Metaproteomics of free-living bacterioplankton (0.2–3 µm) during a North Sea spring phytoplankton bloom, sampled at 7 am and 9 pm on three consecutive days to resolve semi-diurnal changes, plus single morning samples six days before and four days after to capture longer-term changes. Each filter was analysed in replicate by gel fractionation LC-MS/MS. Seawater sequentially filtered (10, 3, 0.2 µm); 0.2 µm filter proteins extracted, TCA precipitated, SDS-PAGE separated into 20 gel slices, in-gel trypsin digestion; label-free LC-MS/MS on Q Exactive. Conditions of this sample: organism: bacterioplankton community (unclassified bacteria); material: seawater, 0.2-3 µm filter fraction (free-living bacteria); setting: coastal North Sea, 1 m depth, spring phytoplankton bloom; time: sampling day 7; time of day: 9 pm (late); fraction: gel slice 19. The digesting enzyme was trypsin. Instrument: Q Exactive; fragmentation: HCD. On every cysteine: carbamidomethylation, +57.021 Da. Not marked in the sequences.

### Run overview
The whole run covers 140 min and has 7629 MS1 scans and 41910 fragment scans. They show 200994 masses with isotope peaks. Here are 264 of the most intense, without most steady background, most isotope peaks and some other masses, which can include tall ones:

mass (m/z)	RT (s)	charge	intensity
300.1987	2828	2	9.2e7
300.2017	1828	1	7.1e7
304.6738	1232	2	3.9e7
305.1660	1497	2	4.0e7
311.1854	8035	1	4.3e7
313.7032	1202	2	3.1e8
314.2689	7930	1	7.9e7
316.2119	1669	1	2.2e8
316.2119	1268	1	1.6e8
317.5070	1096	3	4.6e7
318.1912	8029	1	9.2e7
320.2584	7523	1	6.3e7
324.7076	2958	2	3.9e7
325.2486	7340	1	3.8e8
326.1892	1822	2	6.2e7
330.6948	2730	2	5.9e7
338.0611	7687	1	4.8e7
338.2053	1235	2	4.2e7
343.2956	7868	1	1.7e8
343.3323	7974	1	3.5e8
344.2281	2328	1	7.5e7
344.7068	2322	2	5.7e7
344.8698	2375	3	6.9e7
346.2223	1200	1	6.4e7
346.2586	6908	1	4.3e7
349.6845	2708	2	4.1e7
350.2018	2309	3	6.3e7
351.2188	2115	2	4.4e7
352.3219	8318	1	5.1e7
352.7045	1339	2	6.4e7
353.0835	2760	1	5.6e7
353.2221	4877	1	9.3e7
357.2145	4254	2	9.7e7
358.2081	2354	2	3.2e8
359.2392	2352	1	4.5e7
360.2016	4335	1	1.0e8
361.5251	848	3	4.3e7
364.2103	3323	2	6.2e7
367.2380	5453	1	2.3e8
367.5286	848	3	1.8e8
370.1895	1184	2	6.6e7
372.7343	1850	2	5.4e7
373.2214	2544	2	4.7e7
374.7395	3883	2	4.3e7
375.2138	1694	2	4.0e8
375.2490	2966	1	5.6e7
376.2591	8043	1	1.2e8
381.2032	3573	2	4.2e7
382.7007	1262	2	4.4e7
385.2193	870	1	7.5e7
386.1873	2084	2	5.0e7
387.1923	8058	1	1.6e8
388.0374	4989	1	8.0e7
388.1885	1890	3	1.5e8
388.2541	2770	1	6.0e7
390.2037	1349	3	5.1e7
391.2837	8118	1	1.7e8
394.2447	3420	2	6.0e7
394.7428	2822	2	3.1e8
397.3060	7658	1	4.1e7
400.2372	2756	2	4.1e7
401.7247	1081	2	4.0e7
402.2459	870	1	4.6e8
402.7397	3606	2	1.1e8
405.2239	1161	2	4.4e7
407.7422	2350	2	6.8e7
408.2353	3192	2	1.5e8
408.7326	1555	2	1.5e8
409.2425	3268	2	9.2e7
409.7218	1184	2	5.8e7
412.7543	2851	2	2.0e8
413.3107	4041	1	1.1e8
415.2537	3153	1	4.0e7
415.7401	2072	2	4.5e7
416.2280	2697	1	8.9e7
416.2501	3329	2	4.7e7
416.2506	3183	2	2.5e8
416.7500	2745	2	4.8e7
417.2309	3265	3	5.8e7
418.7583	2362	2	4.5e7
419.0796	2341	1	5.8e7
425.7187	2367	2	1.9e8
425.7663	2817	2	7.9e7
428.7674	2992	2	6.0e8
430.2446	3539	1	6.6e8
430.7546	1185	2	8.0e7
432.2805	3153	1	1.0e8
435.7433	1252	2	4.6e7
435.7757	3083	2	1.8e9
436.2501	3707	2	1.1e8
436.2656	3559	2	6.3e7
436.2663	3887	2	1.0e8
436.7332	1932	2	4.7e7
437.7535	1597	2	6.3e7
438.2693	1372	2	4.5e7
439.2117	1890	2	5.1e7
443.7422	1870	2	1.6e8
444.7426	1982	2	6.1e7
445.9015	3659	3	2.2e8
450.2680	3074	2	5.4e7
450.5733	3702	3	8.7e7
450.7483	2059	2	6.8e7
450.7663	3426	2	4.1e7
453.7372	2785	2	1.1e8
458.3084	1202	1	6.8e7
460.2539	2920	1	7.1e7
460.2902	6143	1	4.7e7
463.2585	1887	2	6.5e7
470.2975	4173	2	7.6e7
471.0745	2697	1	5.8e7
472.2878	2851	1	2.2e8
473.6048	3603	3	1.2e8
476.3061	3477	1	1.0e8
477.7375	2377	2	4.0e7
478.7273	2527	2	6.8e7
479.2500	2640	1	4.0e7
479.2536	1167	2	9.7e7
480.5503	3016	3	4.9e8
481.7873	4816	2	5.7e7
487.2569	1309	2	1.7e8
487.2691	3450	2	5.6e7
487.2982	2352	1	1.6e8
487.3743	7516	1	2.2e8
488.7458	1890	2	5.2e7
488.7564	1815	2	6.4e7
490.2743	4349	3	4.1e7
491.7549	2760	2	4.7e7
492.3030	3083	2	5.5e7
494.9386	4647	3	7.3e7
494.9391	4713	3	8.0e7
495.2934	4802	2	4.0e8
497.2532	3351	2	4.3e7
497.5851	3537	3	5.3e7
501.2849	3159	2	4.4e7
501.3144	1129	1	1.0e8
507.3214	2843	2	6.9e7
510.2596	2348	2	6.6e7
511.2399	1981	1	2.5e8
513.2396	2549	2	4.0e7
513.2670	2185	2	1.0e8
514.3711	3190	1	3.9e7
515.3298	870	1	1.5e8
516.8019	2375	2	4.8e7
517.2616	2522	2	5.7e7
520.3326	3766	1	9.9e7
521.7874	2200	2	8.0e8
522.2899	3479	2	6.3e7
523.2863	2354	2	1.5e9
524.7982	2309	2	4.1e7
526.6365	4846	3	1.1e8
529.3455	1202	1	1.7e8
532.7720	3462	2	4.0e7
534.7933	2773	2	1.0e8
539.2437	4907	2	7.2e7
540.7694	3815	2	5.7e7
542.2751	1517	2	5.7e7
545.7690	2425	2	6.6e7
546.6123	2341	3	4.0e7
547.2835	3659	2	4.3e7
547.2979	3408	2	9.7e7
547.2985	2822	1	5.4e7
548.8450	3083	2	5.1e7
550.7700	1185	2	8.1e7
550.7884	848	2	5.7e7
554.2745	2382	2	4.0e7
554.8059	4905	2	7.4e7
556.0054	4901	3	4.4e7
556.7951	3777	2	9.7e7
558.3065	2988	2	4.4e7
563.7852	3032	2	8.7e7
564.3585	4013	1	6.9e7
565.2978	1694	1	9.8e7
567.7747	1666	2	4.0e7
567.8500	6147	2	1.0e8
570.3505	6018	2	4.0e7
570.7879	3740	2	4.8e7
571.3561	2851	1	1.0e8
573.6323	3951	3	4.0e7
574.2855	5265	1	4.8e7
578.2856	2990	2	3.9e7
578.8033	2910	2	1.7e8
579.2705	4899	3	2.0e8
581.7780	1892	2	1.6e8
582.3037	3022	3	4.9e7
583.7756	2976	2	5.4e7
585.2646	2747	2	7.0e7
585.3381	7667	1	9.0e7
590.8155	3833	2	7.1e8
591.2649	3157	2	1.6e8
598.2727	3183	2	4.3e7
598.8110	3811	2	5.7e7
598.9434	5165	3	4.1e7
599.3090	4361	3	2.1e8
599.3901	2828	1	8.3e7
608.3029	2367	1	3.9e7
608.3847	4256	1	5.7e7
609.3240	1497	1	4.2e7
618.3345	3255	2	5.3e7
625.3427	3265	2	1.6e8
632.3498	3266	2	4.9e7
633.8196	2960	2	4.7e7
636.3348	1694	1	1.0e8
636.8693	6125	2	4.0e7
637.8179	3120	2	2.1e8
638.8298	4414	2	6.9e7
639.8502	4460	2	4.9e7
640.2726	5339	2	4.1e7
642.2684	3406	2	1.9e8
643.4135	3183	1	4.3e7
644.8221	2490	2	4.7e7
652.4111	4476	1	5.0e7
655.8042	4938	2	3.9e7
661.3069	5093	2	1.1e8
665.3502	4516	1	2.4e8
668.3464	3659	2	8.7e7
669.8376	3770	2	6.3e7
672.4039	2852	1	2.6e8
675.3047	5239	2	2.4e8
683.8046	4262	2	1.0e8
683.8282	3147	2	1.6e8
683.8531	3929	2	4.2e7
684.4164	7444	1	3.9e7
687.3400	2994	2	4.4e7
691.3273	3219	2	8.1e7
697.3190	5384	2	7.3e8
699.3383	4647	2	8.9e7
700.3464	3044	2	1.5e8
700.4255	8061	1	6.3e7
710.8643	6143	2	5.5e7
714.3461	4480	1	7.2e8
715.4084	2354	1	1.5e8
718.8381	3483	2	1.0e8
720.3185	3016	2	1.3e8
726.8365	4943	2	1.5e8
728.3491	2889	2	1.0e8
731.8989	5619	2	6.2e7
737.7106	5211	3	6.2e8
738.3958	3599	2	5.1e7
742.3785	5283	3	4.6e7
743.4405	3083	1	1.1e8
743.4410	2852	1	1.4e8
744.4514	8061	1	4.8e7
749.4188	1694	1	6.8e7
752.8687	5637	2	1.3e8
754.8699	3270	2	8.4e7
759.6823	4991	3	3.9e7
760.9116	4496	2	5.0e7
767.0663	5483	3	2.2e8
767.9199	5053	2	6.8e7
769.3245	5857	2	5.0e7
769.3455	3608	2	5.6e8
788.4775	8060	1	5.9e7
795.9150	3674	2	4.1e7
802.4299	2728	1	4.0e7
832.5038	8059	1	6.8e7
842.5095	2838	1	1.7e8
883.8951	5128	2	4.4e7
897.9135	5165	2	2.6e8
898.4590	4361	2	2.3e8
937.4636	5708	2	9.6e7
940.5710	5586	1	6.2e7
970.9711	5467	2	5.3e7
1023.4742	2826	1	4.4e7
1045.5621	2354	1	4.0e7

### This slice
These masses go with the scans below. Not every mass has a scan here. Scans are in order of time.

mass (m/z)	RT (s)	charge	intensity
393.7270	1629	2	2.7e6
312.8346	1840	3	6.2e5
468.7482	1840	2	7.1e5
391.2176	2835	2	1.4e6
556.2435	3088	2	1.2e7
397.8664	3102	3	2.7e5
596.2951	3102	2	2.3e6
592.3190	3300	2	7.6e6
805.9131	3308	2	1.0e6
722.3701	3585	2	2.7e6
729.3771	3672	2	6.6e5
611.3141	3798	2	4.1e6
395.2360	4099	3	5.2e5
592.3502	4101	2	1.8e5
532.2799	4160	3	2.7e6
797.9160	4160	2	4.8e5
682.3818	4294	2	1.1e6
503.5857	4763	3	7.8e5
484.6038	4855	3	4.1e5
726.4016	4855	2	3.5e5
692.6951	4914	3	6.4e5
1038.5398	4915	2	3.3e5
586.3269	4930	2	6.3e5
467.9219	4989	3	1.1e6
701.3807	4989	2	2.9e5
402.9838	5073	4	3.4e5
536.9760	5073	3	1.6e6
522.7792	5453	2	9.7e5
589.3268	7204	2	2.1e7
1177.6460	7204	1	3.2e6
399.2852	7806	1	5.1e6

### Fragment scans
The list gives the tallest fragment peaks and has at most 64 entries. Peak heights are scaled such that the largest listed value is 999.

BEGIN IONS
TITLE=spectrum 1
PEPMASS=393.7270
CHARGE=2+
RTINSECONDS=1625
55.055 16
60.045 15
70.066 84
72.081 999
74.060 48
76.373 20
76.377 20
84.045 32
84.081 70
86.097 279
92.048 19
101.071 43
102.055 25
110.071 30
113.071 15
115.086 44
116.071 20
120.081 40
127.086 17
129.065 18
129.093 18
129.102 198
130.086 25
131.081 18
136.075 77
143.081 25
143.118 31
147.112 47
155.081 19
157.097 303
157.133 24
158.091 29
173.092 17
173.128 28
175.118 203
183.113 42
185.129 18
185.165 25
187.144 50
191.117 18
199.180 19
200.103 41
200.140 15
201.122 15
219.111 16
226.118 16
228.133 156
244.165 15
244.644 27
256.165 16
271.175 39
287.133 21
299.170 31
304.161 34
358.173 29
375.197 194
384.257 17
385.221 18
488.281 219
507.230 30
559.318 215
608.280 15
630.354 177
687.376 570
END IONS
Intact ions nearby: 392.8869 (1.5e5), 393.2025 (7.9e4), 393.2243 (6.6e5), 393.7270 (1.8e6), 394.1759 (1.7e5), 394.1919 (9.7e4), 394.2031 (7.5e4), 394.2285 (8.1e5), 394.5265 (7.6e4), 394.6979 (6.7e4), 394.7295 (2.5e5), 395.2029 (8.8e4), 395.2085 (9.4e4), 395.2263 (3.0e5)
Leading candidate: VGAAIAER
Probability: 55%
Next best: GVAALAER [45%]
Annotation under the best match:
- 175.118: y1 +R
- 304.161: y2 +E
- 375.197: y3 +A
- 488.281: y4 +I
- 244.644: y4^2+
- 559.318: y5 +A
- 630.354: y6 +A
- 687.376: y7 +G
- 157.097: b2 +VG
- 228.133: b3 +A
- 299.170: b4 +A
- 158.091: y1-NH3
- 287.133: y2-NH3
- 358.173: y3-NH3
- 129.102: a2
- 200.140: a3
- 271.175: a4
- 101.071: GA-CO internal
- 115.086: AA-CO internal
- 129.065: GA internal
- 143.081: AA internal
- 157.133: AI-CO internal
- 185.129: AI internal
- 200.103: GAA internal
- 256.165: AAI internal
- 72.081: Imm-V
- 84.045: Imm-E-H2O
- 86.097: Imm-L/I
- 102.055: Imm-E

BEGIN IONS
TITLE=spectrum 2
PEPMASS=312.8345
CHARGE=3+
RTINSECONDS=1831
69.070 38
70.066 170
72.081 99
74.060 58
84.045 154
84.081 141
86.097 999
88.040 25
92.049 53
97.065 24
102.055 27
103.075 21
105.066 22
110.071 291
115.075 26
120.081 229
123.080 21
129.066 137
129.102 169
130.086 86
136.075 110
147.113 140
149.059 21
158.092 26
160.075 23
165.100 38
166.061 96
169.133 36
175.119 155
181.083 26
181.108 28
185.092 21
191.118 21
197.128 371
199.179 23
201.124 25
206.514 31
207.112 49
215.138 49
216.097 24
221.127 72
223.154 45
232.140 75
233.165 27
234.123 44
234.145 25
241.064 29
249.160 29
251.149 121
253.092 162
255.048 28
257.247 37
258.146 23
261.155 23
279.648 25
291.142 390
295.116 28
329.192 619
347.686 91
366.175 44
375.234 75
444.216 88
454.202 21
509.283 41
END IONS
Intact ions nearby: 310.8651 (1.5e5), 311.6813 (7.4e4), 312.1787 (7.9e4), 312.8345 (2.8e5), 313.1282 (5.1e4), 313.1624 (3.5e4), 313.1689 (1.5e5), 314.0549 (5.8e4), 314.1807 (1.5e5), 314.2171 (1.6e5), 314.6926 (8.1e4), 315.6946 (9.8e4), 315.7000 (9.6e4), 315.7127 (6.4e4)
Leading candidate: EIIHDPGR
Probability: 90%
Annotation:
- 175.119: y1 +R
- 232.140: y2 +G
- 329.192: y3 +P
- 165.100: y3^2+
- 444.216: y4 +D
- 291.142: y5^2+ +H
- 347.686: y6^2+ +I
- 158.092: y1-NH3
- 102.055: a1
- 215.138: a2
- 223.154: IH-CO internal
- 251.149: IH internal
- 253.092: HD internal
- 366.175: IHD internal
- 70.066: Imm-P
- 84.045: Imm-E-H2O
- 86.097: Imm-L/I
- 88.040: Imm-D
- 110.071: Imm-H

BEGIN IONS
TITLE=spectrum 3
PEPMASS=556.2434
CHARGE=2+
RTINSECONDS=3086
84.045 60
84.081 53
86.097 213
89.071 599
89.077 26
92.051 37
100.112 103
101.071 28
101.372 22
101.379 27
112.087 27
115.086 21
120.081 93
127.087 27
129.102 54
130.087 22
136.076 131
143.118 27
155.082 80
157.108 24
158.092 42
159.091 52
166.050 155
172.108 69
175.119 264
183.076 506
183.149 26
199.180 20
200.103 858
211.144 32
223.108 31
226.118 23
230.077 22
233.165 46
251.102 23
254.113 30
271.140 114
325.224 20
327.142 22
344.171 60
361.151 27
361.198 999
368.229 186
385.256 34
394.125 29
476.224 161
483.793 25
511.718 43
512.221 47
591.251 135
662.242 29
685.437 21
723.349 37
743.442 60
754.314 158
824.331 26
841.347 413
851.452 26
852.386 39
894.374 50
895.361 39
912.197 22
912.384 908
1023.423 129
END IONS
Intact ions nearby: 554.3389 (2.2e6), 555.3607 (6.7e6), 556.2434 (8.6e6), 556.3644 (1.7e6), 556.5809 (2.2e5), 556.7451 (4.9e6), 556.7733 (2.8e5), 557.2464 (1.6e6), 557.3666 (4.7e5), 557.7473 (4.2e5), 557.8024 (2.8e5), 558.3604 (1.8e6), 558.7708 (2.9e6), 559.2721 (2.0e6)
Leading candidate: AQASYDDWR
Probability: 99%
Annotation:
- 175.119: y1 +R
- 361.198: y2 +W
- 476.224: y3 +D
- 591.251: y4 +D
- 754.314: y5 +Y
- 841.347: y6 +S
- 912.384: y7 +A
- 200.103: b2 +AQ
- 271.140: b3 +A
- 157.108: y1-H2O
- 158.092: y1-NH3
- 344.171: y2-NH3
- 894.374: y7-H2O
- 895.361: y7-NH3
- 1023.423: y8-NH3
- 511.718: y8-H2O^2+
- 183.076: b2-NH3
- 254.113: b3-NH3
- 172.108: a2
- 223.108: SY-CO internal
- 251.102: SY internal
- 394.125: YDD internal
- 84.045: Imm-Q-NH3
- 101.071: Imm-Q
- 112.087: Imm-R-NH3
- 136.076: Imm-Y
- 159.091: Imm-W
- 512.221: y8-H2O^2+ M+1

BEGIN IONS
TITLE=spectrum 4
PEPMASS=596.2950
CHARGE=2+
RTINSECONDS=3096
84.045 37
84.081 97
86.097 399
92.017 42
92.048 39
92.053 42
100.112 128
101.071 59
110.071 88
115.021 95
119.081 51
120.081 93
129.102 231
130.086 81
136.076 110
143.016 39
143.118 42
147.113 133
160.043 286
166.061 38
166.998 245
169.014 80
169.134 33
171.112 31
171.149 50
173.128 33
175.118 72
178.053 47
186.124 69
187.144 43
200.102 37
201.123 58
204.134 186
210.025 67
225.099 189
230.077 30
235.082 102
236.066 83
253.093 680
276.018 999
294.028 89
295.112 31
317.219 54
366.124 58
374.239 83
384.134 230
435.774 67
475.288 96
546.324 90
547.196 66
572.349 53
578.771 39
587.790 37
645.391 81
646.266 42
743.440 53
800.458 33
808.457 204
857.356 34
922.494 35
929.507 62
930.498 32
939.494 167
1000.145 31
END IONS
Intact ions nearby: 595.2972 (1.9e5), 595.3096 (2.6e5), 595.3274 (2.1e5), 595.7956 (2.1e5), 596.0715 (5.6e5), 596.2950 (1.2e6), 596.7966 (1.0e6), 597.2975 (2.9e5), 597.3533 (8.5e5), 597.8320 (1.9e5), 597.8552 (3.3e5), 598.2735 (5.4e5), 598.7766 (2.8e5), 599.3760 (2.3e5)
Leading candidate: DHMYVATGLGK
Probability: 99%
Annotation:
- 147.113: y1 +K
- 204.134: y2 +G
- 317.219: y3 +L
- 374.239: y4 +G
- 475.288: y5 +T
- 546.324: y6 +A
- 645.391: y7 +V
- 808.457: y8 +Y
- 939.494: y9 +M
- 253.093: b2 +DH
- 384.134: b3 +M
- 547.196: b4 +Y
- 646.266: b5 +V
- 129.102: y1-H2O
- 130.086: y1-NH3
- 186.124: y2-H2O
- 235.082: b2-H2O
- 366.124: b3-H2O
- 857.356: b8-H2O
- 225.099: a2
- 143.118: VA-CO internal
- 171.112: VA internal
- 295.112: MY internal
- 84.081: Imm-K-NH3
- 86.097: Imm-L/I
- 110.071: Imm-H
- 136.076: Imm-Y

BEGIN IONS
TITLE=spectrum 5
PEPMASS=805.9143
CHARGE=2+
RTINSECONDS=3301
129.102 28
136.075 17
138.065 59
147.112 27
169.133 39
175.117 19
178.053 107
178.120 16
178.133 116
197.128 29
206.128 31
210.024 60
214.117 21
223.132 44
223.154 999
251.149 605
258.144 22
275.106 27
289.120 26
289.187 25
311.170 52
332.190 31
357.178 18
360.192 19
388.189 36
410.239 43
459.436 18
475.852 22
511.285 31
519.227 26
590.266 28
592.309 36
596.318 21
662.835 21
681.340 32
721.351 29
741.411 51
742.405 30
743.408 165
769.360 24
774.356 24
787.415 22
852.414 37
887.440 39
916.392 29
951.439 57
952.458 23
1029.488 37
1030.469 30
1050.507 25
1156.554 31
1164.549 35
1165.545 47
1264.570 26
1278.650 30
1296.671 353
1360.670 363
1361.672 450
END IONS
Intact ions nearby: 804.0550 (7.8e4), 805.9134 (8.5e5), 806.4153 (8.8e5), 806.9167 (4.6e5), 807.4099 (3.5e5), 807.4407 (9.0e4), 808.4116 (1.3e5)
Leading candidate: HIPVNITEDM[Oxidation]IGQK
Probability: 90%
Annotation:
- 147.112: y1 +K
- 332.190: y3 +GQ
- 592.309: y5 +M[Oxidation]I
- 1050.507: y9
- 1164.549: y10 +N
- 1360.670: y12 +PV
- 251.149: b2 +HI
- 129.102: y1-H2O
- 258.144: y2-NH3
- 1296.671: y12-CH4SO
- 223.154: a2
- 169.133: PV-CO internal
- 197.128: PV internal
- 214.117: VN internal
- 311.170: PVN internal
- 1165.545: y10 M+1
- 1361.672: y12 M+1

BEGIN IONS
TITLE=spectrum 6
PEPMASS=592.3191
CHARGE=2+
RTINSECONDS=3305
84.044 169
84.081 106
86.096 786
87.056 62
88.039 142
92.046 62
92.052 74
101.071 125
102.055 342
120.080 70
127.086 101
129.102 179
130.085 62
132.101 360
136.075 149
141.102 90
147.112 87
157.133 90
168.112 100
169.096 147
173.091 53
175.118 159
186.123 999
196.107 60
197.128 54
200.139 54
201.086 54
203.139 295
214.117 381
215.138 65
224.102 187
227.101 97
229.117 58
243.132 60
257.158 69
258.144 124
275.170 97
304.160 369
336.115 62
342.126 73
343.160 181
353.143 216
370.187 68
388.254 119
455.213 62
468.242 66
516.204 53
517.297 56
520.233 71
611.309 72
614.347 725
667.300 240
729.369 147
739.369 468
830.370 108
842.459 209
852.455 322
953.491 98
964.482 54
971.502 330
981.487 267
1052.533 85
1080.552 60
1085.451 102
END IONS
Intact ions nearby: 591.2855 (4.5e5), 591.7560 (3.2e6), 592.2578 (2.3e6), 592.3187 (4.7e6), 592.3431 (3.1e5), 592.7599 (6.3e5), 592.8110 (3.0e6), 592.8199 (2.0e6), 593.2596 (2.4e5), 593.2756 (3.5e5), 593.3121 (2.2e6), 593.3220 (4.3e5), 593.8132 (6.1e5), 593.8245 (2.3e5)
Leading candidate: KGPQAEQIEAI
Probability: 99%
Annotation:
- 132.101: y1 +I
- 203.139: y2 +A
- 186.123: b2 +KG
- 611.309: b6
- 739.369: b7 +Q
- 370.187: b7^2+
- 852.455: b8 +I
- 981.487: b9 +E
- 1052.533: b10 +A
- 168.112: b2-H2O
- 169.096: b2-NH3
- 964.482: b9-NH3
- 84.044: Imm-E-H2O
- 84.081: Imm-K-NH3
- 86.096: Imm-L/I
- 101.071: Imm-Q
- 102.055: Imm-E

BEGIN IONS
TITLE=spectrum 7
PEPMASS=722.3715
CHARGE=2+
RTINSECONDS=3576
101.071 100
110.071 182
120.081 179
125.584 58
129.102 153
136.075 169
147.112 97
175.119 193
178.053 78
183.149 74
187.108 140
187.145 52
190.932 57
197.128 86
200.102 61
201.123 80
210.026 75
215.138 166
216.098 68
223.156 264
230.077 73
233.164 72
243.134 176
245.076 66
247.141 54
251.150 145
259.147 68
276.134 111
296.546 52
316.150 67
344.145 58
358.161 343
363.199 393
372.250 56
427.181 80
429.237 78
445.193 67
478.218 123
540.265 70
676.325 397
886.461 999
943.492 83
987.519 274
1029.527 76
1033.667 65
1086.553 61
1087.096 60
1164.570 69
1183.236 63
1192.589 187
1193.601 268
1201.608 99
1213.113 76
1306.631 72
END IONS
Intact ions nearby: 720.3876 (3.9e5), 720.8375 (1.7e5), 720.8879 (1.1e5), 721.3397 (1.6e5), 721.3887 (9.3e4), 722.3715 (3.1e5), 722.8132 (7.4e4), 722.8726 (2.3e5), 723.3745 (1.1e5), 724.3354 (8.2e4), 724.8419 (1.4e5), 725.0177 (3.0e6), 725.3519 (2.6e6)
Leading candidate: IEDVTPIPTDSTR
Probability: 99%
Annotation:
- 175.119: y1 +R
- 363.199: y3 +ST
- 676.325: y6 +PTD
- 886.461: y8 +PI
- 987.519: y9 +T
- 1201.608: y11 +DV
- 243.134: b2 +IE
- 358.161: b3 +D
- 540.265: b5-H2O
- 215.138: a2
- 201.123: VT internal
- 245.076: ED internal
- 316.150: DVT internal
- 344.145: EDV internal
- 445.193: EDVT internal

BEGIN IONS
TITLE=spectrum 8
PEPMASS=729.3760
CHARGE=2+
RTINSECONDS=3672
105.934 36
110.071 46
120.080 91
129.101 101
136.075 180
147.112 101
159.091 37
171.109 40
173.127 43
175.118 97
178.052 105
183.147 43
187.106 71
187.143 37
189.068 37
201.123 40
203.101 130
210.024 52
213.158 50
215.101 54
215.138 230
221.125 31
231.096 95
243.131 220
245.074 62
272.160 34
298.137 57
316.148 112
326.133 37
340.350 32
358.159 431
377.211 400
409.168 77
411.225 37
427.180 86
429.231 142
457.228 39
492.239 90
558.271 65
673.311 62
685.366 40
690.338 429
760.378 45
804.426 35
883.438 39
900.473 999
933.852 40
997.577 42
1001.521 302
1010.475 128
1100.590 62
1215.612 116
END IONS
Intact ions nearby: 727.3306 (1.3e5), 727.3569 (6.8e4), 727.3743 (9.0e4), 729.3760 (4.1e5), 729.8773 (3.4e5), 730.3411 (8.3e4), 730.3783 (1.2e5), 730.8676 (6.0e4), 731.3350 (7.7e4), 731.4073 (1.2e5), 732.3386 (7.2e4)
Relative to scan 7, this peptide measures about 14.01 Da heavier. The peaks in common include that scan's b2, b3 and y1. Moved by the same mass: that scan's y6 to 690.338, y8 to 900.473, y9 to 1001.521, y11 to 1215.612.
Leading candidate: IEDVTPIPTD[Methyl]STR
Probability: 75%
Next best: IEDVTPIPTDSTR[Methyl] [5%]; something unlisted [20%]
Annotation under the best match:
- 175.118: y1 +R
- 492.239: y4 +D[Methyl]ST
- 690.338: y6 +PT
- 900.473: y8 +PI
- 1001.521: y9 +T
- 1100.590: y10 +V
- 1215.612: y11 +D
- 243.131: b2 +IE
- 358.159: b3 +D
- 457.228: b4 +V
- 558.271: b5 +T
- 673.311: y6-NH3
- 883.438: y8-NH3
- 215.138: a2
- 429.231: a4
- 173.127: VT-CO internal
- 187.106: DV-CO internal
- 201.123: VT internal
- 203.101: TD[Methyl]-CO internal
- 215.101: DV internal
- 231.096: TD[Methyl] internal
- 245.074: ED internal
- 298.137: DVT-H2O internal
- 316.148: DVT internal

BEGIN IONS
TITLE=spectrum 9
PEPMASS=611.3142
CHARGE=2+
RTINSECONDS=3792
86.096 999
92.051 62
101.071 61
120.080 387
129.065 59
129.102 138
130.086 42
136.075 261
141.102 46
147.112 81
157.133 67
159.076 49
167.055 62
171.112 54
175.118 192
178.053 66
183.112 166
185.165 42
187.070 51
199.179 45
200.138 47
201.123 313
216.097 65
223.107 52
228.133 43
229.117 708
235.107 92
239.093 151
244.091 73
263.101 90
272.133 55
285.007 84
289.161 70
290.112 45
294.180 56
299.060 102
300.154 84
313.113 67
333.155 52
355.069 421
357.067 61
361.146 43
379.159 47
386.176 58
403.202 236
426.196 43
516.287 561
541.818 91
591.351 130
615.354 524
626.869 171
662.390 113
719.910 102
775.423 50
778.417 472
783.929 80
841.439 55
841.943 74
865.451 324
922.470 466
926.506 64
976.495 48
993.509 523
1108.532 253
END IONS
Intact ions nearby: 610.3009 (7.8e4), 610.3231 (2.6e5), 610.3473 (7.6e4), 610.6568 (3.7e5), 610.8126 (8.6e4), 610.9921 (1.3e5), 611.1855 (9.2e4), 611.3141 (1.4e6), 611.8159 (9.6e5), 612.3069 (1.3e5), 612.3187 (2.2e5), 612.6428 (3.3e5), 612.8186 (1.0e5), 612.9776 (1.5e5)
Leading candidate: LDAGSYVLNNR
Probability: 99%
Annotation:
- 175.118: y1 +R
- 289.161: y2 +N
- 403.202: y3 +N
- 516.287: y4 +L
- 615.354: y5 +V
- 778.417: y6 +Y
- 865.451: y7 +S
- 922.470: y8 +G
- 993.509: y9 +A
- 1108.532: y10 +D
- 229.117: b2 +LD
- 300.154: b3 +A
- 272.133: y2-NH3
- 386.176: y3-NH3
- 426.196: b5-H2O
- 201.123: a2
- 101.071: AG-CO internal
- 129.065: AG internal
- 159.076: DA-CO internal
- 187.070: DA internal
- 200.138: LN-CO internal
- 216.097: AGS internal
- 228.133: LN internal
- 244.091: DAG internal
- 379.159: AGSY internal
- 86.096: Imm-L/I
- 136.075: Imm-Y

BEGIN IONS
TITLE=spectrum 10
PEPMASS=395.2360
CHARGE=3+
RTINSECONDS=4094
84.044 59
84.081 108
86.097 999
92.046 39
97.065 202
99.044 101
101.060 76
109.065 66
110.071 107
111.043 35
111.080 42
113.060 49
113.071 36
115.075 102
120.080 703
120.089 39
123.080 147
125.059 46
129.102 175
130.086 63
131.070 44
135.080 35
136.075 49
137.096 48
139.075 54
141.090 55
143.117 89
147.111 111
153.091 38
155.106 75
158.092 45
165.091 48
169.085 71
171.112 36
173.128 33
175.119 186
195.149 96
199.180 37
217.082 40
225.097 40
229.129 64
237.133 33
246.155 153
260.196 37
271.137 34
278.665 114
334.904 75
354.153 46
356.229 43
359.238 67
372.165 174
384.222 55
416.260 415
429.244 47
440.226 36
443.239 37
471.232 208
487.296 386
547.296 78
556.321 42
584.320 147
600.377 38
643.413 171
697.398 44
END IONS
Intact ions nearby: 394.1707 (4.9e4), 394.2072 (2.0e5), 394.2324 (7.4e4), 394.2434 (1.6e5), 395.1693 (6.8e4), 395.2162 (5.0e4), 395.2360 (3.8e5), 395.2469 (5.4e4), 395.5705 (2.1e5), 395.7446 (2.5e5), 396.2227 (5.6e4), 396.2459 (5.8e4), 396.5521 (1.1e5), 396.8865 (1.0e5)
Leading candidate: FSHVLIAGIAR
Probability: 99%
Annotation:
- 175.119: y1 +R
- 246.155: y2 +A
- 359.238: y3 +I
- 416.260: y4 +G
- 487.296: y5 +A
- 600.377: y6 +I
- 372.165: b3 +FSH
- 471.232: b4 +V
- 584.320: b5 +L
- 697.398: b6 +I
- 158.092: y1-NH3
- 229.129: y2-NH3
- 354.153: b3-H2O
- 443.239: a4
- 556.321: a5
- 143.117: GI-CO internal
- 171.112: GI internal
- 225.097: SH internal
- 237.133: HV internal
- 86.097: Imm-L/I
- 110.071: Imm-H
- 120.080: Imm-F

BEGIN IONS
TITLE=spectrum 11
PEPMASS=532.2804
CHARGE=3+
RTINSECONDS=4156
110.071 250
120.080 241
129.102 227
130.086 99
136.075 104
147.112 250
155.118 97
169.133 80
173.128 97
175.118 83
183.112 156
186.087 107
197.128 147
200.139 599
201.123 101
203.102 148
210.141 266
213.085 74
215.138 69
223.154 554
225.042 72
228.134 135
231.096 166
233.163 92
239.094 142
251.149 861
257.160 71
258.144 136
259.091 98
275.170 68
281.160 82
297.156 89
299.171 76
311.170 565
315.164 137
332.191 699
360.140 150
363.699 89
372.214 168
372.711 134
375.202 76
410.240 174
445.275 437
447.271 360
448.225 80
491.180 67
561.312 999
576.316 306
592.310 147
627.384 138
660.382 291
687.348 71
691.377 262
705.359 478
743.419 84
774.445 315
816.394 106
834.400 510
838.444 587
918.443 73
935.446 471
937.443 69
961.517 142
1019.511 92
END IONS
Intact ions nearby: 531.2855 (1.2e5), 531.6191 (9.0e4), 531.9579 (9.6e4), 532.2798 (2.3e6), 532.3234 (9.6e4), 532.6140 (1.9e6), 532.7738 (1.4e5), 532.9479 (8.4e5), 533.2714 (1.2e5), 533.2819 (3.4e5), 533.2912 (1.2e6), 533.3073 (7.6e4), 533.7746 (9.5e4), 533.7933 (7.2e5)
Compared with scan 5, the neutral mass is about 15.99 Da lighter. Recurring here: that scan's b2, y1 and y3. Moved by the same mass: scan 5's y5 to 576.316.
Leading candidate: HIPVNITEDMIGQK
Probability: 90%
Next best: HIPVNITDEMIGQK [10%]
Annotation under the best match:
- 147.112: y1 +K
- 275.170: y2 +Q
- 332.191: y3 +G
- 445.275: y4 +I
- 576.316: y5 +M
- 251.149: b2 +HI
- 447.271: b4 +PV
- 561.312: b5 +N
- 281.160: b5^2+
- 1019.511: b9
- 129.102: y1-H2O
- 130.086: y1-NH3
- 257.160: y2-H2O
- 258.144: y2-NH3
- 315.164: y3-NH3
- 223.154: a2
- 299.171: IGQ internal
- 311.170: PVN internal
- 110.071: Imm-H

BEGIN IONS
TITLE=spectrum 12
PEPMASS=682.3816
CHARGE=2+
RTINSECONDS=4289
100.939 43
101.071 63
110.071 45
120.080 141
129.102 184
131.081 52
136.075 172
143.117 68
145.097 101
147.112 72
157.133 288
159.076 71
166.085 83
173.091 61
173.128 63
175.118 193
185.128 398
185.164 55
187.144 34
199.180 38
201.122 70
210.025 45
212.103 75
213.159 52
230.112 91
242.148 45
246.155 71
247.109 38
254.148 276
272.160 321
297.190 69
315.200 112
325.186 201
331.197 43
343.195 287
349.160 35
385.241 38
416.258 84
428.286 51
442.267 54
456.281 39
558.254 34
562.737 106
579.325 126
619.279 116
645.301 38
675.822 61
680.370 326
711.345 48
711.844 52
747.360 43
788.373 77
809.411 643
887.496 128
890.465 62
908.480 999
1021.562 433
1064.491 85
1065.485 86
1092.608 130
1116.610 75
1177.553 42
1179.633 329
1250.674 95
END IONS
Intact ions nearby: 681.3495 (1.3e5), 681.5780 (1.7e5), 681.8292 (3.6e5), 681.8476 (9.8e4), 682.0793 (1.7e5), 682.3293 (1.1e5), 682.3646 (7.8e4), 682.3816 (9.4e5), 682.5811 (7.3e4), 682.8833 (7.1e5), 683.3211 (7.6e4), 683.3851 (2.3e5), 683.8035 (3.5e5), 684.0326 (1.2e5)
Leading candidate: KE[Methyl]ALRNHQTPR
Probability: 50%
Next best: LASSFSVEAILAR [10%]; K[Methyl]EALRNHQTPR [10%]; something unlisted [30%]
Annotation under the best match:
- 175.118: y1 +R
- 908.480: y7
- 1021.562: y8 +L
- 272.160: b2 +KE[Methyl]
- 343.195: b3 +A
- 456.281: b4 +L
- 890.465: y7-H2O
- 254.148: b2-H2O
- 325.186: b3-H2O
- 315.200: a3
- 428.286: a4
- 101.071: Imm-Q
- 110.071: Imm-H

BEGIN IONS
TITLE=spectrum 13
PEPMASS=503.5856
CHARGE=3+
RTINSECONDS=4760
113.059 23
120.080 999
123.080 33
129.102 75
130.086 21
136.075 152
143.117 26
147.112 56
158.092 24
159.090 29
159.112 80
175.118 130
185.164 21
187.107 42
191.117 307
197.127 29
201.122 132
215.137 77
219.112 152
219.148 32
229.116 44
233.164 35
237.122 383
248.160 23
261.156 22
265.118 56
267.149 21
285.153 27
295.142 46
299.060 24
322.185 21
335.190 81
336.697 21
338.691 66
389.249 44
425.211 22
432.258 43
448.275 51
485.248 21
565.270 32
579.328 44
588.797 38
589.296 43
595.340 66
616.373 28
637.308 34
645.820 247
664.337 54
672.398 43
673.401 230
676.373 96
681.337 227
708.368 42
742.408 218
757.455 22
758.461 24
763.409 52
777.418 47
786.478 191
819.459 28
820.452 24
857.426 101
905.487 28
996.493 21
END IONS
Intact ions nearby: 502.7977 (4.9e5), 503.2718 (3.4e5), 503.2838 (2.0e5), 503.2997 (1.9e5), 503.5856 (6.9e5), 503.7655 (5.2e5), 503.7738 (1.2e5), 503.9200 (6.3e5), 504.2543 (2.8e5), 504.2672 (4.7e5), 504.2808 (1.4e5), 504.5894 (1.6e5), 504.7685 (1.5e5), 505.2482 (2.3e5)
Leading candidate: FANYRPQFYFR
Probability: 99%
Annotation:
- 175.118: y1 +R
- 322.185: y2 +F
- 485.248: y3 +Y
- 857.426: y6 +PQF
- 588.797: y8^2+ +YR
- 645.820: y9^2+ +N
- 681.337: y10^2+ +A
- 219.112: b2 +FA
- 158.092: y1-NH3
- 996.493: y7-NH3
- 637.308: y9-NH3^2+
- 191.117: a2
- 120.080: Imm-F
- 136.075: Imm-Y
- 589.296: y8^2+ M+1

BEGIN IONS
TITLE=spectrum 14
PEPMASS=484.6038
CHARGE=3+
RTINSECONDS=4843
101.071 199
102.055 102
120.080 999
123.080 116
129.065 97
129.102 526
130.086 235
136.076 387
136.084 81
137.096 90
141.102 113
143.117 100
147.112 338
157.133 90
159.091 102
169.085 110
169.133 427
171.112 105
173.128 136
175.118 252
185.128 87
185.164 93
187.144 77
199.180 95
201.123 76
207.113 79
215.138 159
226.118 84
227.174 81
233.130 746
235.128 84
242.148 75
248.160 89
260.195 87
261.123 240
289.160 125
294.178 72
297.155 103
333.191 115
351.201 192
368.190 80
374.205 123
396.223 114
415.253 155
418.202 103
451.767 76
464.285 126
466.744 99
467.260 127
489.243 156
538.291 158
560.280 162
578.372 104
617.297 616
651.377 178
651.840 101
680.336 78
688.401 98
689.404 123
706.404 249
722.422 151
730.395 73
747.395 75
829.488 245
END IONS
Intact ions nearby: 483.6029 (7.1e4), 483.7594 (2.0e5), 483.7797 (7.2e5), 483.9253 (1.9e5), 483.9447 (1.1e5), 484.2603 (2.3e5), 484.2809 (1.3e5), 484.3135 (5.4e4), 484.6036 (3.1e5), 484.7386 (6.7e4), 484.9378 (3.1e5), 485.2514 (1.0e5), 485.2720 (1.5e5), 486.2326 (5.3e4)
Leading candidate: APQAVALALGAAENR
Probability: 99%
Annotation:
- 175.118: y1 +R
- 289.160: y2 +N
- 418.202: y3 +E
- 489.243: y4 +A
- 560.280: y5 +A
- 617.297: y6 +G
- 730.395: y7 +L
- 297.155: b3 +APQ
- 368.190: b4 +A
- 467.260: b5 +V
- 538.291: b6 +A
- 651.377: b7 +L
- 722.422: b8 +A
- 141.102: a2
- 242.148: AVA internal
- 396.223: PQAV internal
- 101.071: Imm-Q
- 102.055: Imm-E

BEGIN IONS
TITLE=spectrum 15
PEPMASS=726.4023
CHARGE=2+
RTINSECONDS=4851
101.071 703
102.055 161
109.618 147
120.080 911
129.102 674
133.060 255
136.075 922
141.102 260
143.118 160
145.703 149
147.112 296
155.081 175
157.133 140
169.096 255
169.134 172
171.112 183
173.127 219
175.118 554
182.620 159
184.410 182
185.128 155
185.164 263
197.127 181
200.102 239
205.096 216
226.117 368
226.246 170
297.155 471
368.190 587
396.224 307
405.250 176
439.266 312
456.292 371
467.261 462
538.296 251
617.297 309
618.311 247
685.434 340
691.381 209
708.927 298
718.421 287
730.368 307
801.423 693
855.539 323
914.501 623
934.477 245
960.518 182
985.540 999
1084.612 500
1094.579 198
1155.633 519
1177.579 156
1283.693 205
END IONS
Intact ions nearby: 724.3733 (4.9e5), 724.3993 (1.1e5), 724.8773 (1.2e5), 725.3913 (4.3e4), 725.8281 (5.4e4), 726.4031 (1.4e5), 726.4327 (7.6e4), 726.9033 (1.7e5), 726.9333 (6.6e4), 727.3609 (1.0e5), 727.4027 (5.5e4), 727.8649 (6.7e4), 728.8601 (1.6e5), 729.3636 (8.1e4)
The same neutral mass as scan 14, at another charge and at about the same time. Recurring here: scan 14's b3, b4, b5, b6, y1 and y6.
Leading candidate: APQAVALALGAAENR
Probability: 99%
Annotation:
- 175.118: y1 +R
- 617.297: y6
- 801.423: y8 +AL
- 914.501: y9 +L
- 985.540: y10 +A
- 1084.612: y11 +V
- 1155.633: y12 +A
- 1283.693: y13 +Q
- 169.096: b2 +AP
- 297.155: b3 +Q
- 368.190: b4 +A
- 467.261: b5 +V
- 538.296: b6 +A
- 141.102: a2
- 439.266: a5
- 200.102: GAA internal
- 396.224: PQAV internal
- 101.071: Imm-Q
- 102.055: Imm-E

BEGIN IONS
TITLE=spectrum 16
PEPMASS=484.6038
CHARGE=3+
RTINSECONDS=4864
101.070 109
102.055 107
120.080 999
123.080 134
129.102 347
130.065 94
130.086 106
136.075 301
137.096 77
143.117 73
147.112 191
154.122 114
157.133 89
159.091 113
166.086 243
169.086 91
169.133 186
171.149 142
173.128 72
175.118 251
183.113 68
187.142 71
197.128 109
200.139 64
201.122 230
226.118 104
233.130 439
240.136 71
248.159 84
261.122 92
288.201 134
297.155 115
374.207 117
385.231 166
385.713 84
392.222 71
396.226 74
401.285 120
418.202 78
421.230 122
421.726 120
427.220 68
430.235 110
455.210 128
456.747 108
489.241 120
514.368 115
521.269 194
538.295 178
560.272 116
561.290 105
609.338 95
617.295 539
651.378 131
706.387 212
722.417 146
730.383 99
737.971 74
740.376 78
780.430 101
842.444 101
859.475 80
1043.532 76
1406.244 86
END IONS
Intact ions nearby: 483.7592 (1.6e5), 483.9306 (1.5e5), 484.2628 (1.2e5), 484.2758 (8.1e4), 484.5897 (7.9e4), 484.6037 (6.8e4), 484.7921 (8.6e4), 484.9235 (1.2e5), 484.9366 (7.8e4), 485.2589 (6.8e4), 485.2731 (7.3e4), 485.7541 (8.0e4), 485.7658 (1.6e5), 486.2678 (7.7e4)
Same precursor as scan 14 and at about the same time. Shared peaks include that scan's b7, b8, y1, y3, y4, y5, y6 and y7.
Leading candidate: APQAVALALGAAENR
Probability: 99%
Annotation:
- 175.118: y1 +R
- 418.202: y3 +EN
- 489.241: y4 +A
- 560.272: y5 +A
- 617.295: y6 +G
- 730.383: y7 +L
- 297.155: b3 +APQ
- 538.295: b6 +AVA
- 651.378: b7 +L
- 722.417: b8 +A
- 521.269: b6-NH3
- 101.070: Imm-Q
- 102.055: Imm-E

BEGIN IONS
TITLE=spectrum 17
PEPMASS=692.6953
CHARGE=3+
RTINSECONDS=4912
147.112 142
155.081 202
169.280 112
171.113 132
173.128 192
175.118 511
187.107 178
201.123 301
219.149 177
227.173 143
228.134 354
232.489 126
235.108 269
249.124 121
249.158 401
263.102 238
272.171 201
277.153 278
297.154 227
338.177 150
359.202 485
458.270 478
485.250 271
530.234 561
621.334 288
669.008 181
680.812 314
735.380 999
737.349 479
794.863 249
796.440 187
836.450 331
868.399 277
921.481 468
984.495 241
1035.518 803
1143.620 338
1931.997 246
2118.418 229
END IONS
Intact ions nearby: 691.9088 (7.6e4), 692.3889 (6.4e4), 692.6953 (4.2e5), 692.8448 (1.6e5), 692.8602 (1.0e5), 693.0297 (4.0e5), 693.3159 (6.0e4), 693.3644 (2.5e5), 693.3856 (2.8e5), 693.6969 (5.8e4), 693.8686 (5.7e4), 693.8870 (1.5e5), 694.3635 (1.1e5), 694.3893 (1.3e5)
Leading candidate: LNSVGGVATEINSVNYVSPR
Probability: 90%
Annotation:
- 175.118: y1 +R
- 272.171: y2 +P
- 359.202: y3 +S
- 458.270: y4 +V
- 621.334: y5 +Y
- 735.380: y6 +N
- 921.481: y8 +SV
- 1035.518: y9 +N
- 228.134: b2 +LN
- 297.154: b3-H2O
- 171.113: VA internal
- 187.107: SV internal

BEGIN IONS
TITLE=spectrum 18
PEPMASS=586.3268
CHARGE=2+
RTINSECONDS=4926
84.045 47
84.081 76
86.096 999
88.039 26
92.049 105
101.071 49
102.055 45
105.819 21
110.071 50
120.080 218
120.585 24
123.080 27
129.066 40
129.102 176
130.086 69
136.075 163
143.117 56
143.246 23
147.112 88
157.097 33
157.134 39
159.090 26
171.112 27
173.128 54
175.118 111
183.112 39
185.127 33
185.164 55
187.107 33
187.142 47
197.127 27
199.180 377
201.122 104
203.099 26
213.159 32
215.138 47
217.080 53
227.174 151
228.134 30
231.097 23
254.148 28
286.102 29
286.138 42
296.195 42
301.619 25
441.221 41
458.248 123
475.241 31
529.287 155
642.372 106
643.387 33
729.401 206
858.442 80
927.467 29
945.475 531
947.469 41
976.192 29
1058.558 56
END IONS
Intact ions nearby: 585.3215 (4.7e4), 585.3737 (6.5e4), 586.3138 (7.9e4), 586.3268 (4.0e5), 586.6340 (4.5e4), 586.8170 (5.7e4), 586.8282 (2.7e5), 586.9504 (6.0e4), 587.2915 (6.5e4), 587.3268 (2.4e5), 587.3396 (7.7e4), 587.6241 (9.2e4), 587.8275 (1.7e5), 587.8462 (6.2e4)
Leading candidate: LLSESIAPWR
Probability: 99%
Annotation:
- 175.118: y1 +R
- 458.248: y3 +PW
- 529.287: y4 +A
- 642.372: y5 +I
- 729.401: y6 +S
- 858.442: y7 +E
- 945.475: y8 +S
- 1058.558: y9 +L
- 227.174: b2 +LL
- 441.221: y3-NH3
- 927.467: y8-H2O
- 296.195: b3-H2O
- 199.180: a2
- 157.134: IA-CO internal
- 173.128: LS-CO internal
- 183.112: LS-H2O internal
- 185.127: IA internal
- 201.122: LS internal
- 217.080: SE internal
- 84.045: Imm-E-H2O
- 86.096: Imm-L/I
- 102.055: Imm-E
- 159.090: Imm-W

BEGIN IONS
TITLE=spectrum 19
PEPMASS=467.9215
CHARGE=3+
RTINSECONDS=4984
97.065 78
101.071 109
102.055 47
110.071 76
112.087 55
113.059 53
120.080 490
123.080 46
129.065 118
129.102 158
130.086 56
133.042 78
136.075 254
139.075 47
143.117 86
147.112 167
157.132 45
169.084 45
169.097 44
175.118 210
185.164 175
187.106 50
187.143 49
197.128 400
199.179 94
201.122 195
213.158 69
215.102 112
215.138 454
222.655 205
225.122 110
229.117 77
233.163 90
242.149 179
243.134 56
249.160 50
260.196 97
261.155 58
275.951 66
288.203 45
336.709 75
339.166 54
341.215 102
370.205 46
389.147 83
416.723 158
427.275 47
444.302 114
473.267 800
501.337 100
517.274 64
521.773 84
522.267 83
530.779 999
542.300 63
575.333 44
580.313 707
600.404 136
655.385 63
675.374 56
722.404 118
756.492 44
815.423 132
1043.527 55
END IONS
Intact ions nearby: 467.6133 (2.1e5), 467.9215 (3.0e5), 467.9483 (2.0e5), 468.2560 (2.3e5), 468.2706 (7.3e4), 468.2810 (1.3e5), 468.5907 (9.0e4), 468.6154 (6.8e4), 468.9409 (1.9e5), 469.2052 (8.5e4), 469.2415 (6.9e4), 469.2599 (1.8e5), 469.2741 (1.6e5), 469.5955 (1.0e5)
Leading candidate: EIVDLCLDRIR
Probability: 99%
Annotation:
- 175.118: y1 +R
- 288.203: y2 +I
- 444.302: y3 +R
- 222.655: y3^2+
- 336.709: y5^2+ +LD
- 416.723: y6^2+ +C
- 473.267: y7^2+ +L
- 530.779: y8^2+ +D
- 580.313: y9^2+ +V
- 243.134: b2 +EI
- 427.275: y3-NH3
- 542.300: y4-NH3
- 655.385: y5-NH3
- 815.423: y6-NH3
- 1043.527: y8-NH3
- 521.773: y8-H2O^2+
- 522.267: y8-NH3^2+
- 225.122: b2-H2O
- 102.055: a1
- 215.138: a2
- 185.164: IV-CO internal
- 187.106: VD-CO internal
- 201.122: DL-CO internal
- 213.158: IV internal
- 215.102: VD internal
- 229.117: DL internal
- 389.147: DLC internal
- 112.087: Imm-R-NH3
- 133.042: Imm-C(cam)

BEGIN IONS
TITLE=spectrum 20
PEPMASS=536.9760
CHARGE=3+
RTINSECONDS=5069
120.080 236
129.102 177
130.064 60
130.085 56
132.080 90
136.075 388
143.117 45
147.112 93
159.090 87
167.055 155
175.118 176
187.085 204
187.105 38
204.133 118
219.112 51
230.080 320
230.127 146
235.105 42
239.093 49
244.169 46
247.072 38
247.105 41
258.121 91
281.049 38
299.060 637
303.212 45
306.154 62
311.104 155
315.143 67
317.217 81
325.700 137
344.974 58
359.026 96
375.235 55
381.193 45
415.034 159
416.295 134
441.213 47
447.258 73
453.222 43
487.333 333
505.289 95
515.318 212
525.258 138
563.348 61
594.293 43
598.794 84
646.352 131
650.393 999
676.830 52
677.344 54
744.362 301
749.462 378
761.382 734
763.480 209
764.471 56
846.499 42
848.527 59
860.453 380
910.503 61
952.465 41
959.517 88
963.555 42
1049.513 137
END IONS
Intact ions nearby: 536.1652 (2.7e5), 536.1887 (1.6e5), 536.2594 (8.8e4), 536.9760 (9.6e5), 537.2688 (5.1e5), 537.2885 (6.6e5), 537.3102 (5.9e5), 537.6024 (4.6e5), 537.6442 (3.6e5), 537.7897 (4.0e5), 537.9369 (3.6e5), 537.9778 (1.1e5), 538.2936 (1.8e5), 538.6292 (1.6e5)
Leading candidate: KTVVAM[Oxidation]DVVYALKR
Probability: 99%
Annotation:
- 175.118: y1 +R
- 303.212: y2 +K
- 416.295: y3 +L
- 487.333: y4 +A
- 244.169: y4^2+
- 650.393: y5 +Y
- 325.700: y5^2+
- 749.462: y6 +V
- 375.235: y6^2+
- 848.527: y7 +V
- 963.555: y8 +D
- 646.352: b6
- 761.382: b7 +D
- 381.193: b7^2+
- 860.453: b8 +V
- 959.517: b9 +V
- 744.362: b7-NH3
- 235.105: YA internal
- 447.258: VYAL internal
- 136.075: Imm-Y

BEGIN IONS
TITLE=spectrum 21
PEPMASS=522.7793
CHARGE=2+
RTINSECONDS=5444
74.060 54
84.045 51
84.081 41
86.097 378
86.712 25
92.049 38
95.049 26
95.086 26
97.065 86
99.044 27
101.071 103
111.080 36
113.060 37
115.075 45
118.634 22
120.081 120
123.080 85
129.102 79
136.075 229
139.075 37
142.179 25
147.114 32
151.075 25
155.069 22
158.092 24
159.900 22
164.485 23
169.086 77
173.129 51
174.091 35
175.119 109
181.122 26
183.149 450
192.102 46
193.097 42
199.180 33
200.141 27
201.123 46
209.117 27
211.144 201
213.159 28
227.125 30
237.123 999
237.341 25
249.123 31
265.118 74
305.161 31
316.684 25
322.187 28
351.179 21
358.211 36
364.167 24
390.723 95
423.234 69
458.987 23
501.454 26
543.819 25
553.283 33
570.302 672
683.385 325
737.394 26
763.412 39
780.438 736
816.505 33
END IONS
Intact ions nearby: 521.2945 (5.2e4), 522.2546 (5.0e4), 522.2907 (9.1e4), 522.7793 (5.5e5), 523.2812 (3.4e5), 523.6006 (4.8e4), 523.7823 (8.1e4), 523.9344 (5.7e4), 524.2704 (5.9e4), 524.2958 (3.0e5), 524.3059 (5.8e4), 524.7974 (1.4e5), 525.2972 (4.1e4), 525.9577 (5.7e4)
Leading candidate: TYPIFTFR
Probability: 99%
Annotation:
- 175.119: y1 +R
- 322.187: y2 +F
- 423.234: y3 +T
- 570.302: y4 +F
- 683.385: y5 +I
- 780.438: y6 +P
- 390.723: y6^2+
- 265.118: b2 +TY
- 158.092: y1-NH3
- 305.161: y2-NH3
- 763.412: y6-NH3
- 74.060: a1
- 237.123: a2
- 183.149: PI-CO internal
- 211.144: PI internal
- 249.123: FT internal
- 358.211: PIF internal
- 86.097: Imm-L/I
- 120.081: Imm-F
- 136.075: Imm-Y

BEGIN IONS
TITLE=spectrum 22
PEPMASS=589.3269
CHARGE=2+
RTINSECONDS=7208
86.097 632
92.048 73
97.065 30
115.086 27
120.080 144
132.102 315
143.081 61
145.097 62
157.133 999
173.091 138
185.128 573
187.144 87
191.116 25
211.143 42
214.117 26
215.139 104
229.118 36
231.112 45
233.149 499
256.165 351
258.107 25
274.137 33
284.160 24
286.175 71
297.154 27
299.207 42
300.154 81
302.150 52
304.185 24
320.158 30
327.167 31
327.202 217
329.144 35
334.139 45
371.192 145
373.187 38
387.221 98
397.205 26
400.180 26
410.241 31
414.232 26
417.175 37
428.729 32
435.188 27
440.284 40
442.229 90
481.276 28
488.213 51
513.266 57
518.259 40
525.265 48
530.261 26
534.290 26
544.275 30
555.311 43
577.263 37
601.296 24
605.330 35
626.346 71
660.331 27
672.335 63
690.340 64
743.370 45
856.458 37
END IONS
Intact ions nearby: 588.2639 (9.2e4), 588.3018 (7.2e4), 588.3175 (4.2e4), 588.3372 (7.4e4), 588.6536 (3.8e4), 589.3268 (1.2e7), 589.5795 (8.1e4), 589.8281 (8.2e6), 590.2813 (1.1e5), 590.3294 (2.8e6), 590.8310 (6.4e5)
Leading candidate: ALAALDAFTATL
Probability: 99%
Annotation:
- 132.102: y1 +L
- 233.149: y2 +T
- 304.185: y3 +A
- 185.128: b2 +AL
- 256.165: b3 +A
- 327.202: b4 +A
- 440.284: b5 +L
- 555.311: b6 +D
- 626.346: b7 +A
- 215.139: y2-H2O
- 286.175: y3-H2O
- 387.221: y4-H2O
- 534.290: y5-H2O
- 605.330: y6-H2O
- 856.458: b9-H2O
- 157.133: a2
- 299.207: a4
- 115.086: AA-CO internal
- 143.081: AA internal
- 145.097: TA-CO internal
- 173.091: TA internal
- 229.118: LD internal
- 274.137: TAT internal
- 300.154: ALD internal
- 302.150: AFT-H2O internal
- 320.158: AFT internal
- 334.139: DAF internal
- 371.192: AALD internal
- 435.188: DAFT internal
- 86.097: Imm-L/I
- 120.080: Imm-F

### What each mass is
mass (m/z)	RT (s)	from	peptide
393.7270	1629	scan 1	VGAAIAER (uncertain)
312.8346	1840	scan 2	EIIHDPGR
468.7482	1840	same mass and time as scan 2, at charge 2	EIIHDPGR
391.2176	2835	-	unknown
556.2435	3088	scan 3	AQASYDDWR
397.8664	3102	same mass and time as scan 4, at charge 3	DHMYVATGLGK
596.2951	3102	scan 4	DHMYVATGLGK
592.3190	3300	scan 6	KGPQAEQIEAI
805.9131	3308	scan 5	HIPVNITEDM[Oxidation]IGQK
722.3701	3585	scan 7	IEDVTPIPTDSTR
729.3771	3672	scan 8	IEDVTPIPTD[Methyl]STR (site uncertain)
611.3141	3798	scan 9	LDAGSYVLNNR
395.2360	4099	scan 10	FSHVLIAGIAR
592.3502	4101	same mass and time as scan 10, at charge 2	FSHVLIAGIAR
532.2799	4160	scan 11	HIPVNITEDMIGQK
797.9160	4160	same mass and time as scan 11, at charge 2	HIPVNITEDMIGQK
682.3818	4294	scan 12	KE[Methyl]ALRNHQTPR (only a guess)
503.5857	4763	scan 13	FANYRPQFYFR
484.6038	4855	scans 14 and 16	APQAVALALGAAENR
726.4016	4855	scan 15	APQAVALALGAAENR
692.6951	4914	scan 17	LNSVGGVATEINSVNYVSPR
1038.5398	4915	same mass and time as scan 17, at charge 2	LNSVGGVATEINSVNYVSPR
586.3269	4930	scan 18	LLSESIAPWR
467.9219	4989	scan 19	EIVDLCLDRIR
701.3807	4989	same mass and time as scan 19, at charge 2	EIVDLCLDRIR
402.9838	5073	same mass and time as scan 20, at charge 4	KTVVAM[Oxidation]DVVYALKR
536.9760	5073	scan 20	KTVVAM[Oxidation]DVVYALKR
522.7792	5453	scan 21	TYPIFTFR
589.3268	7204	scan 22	ALAALDAFTATL
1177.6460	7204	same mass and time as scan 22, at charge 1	ALAALDAFTATL
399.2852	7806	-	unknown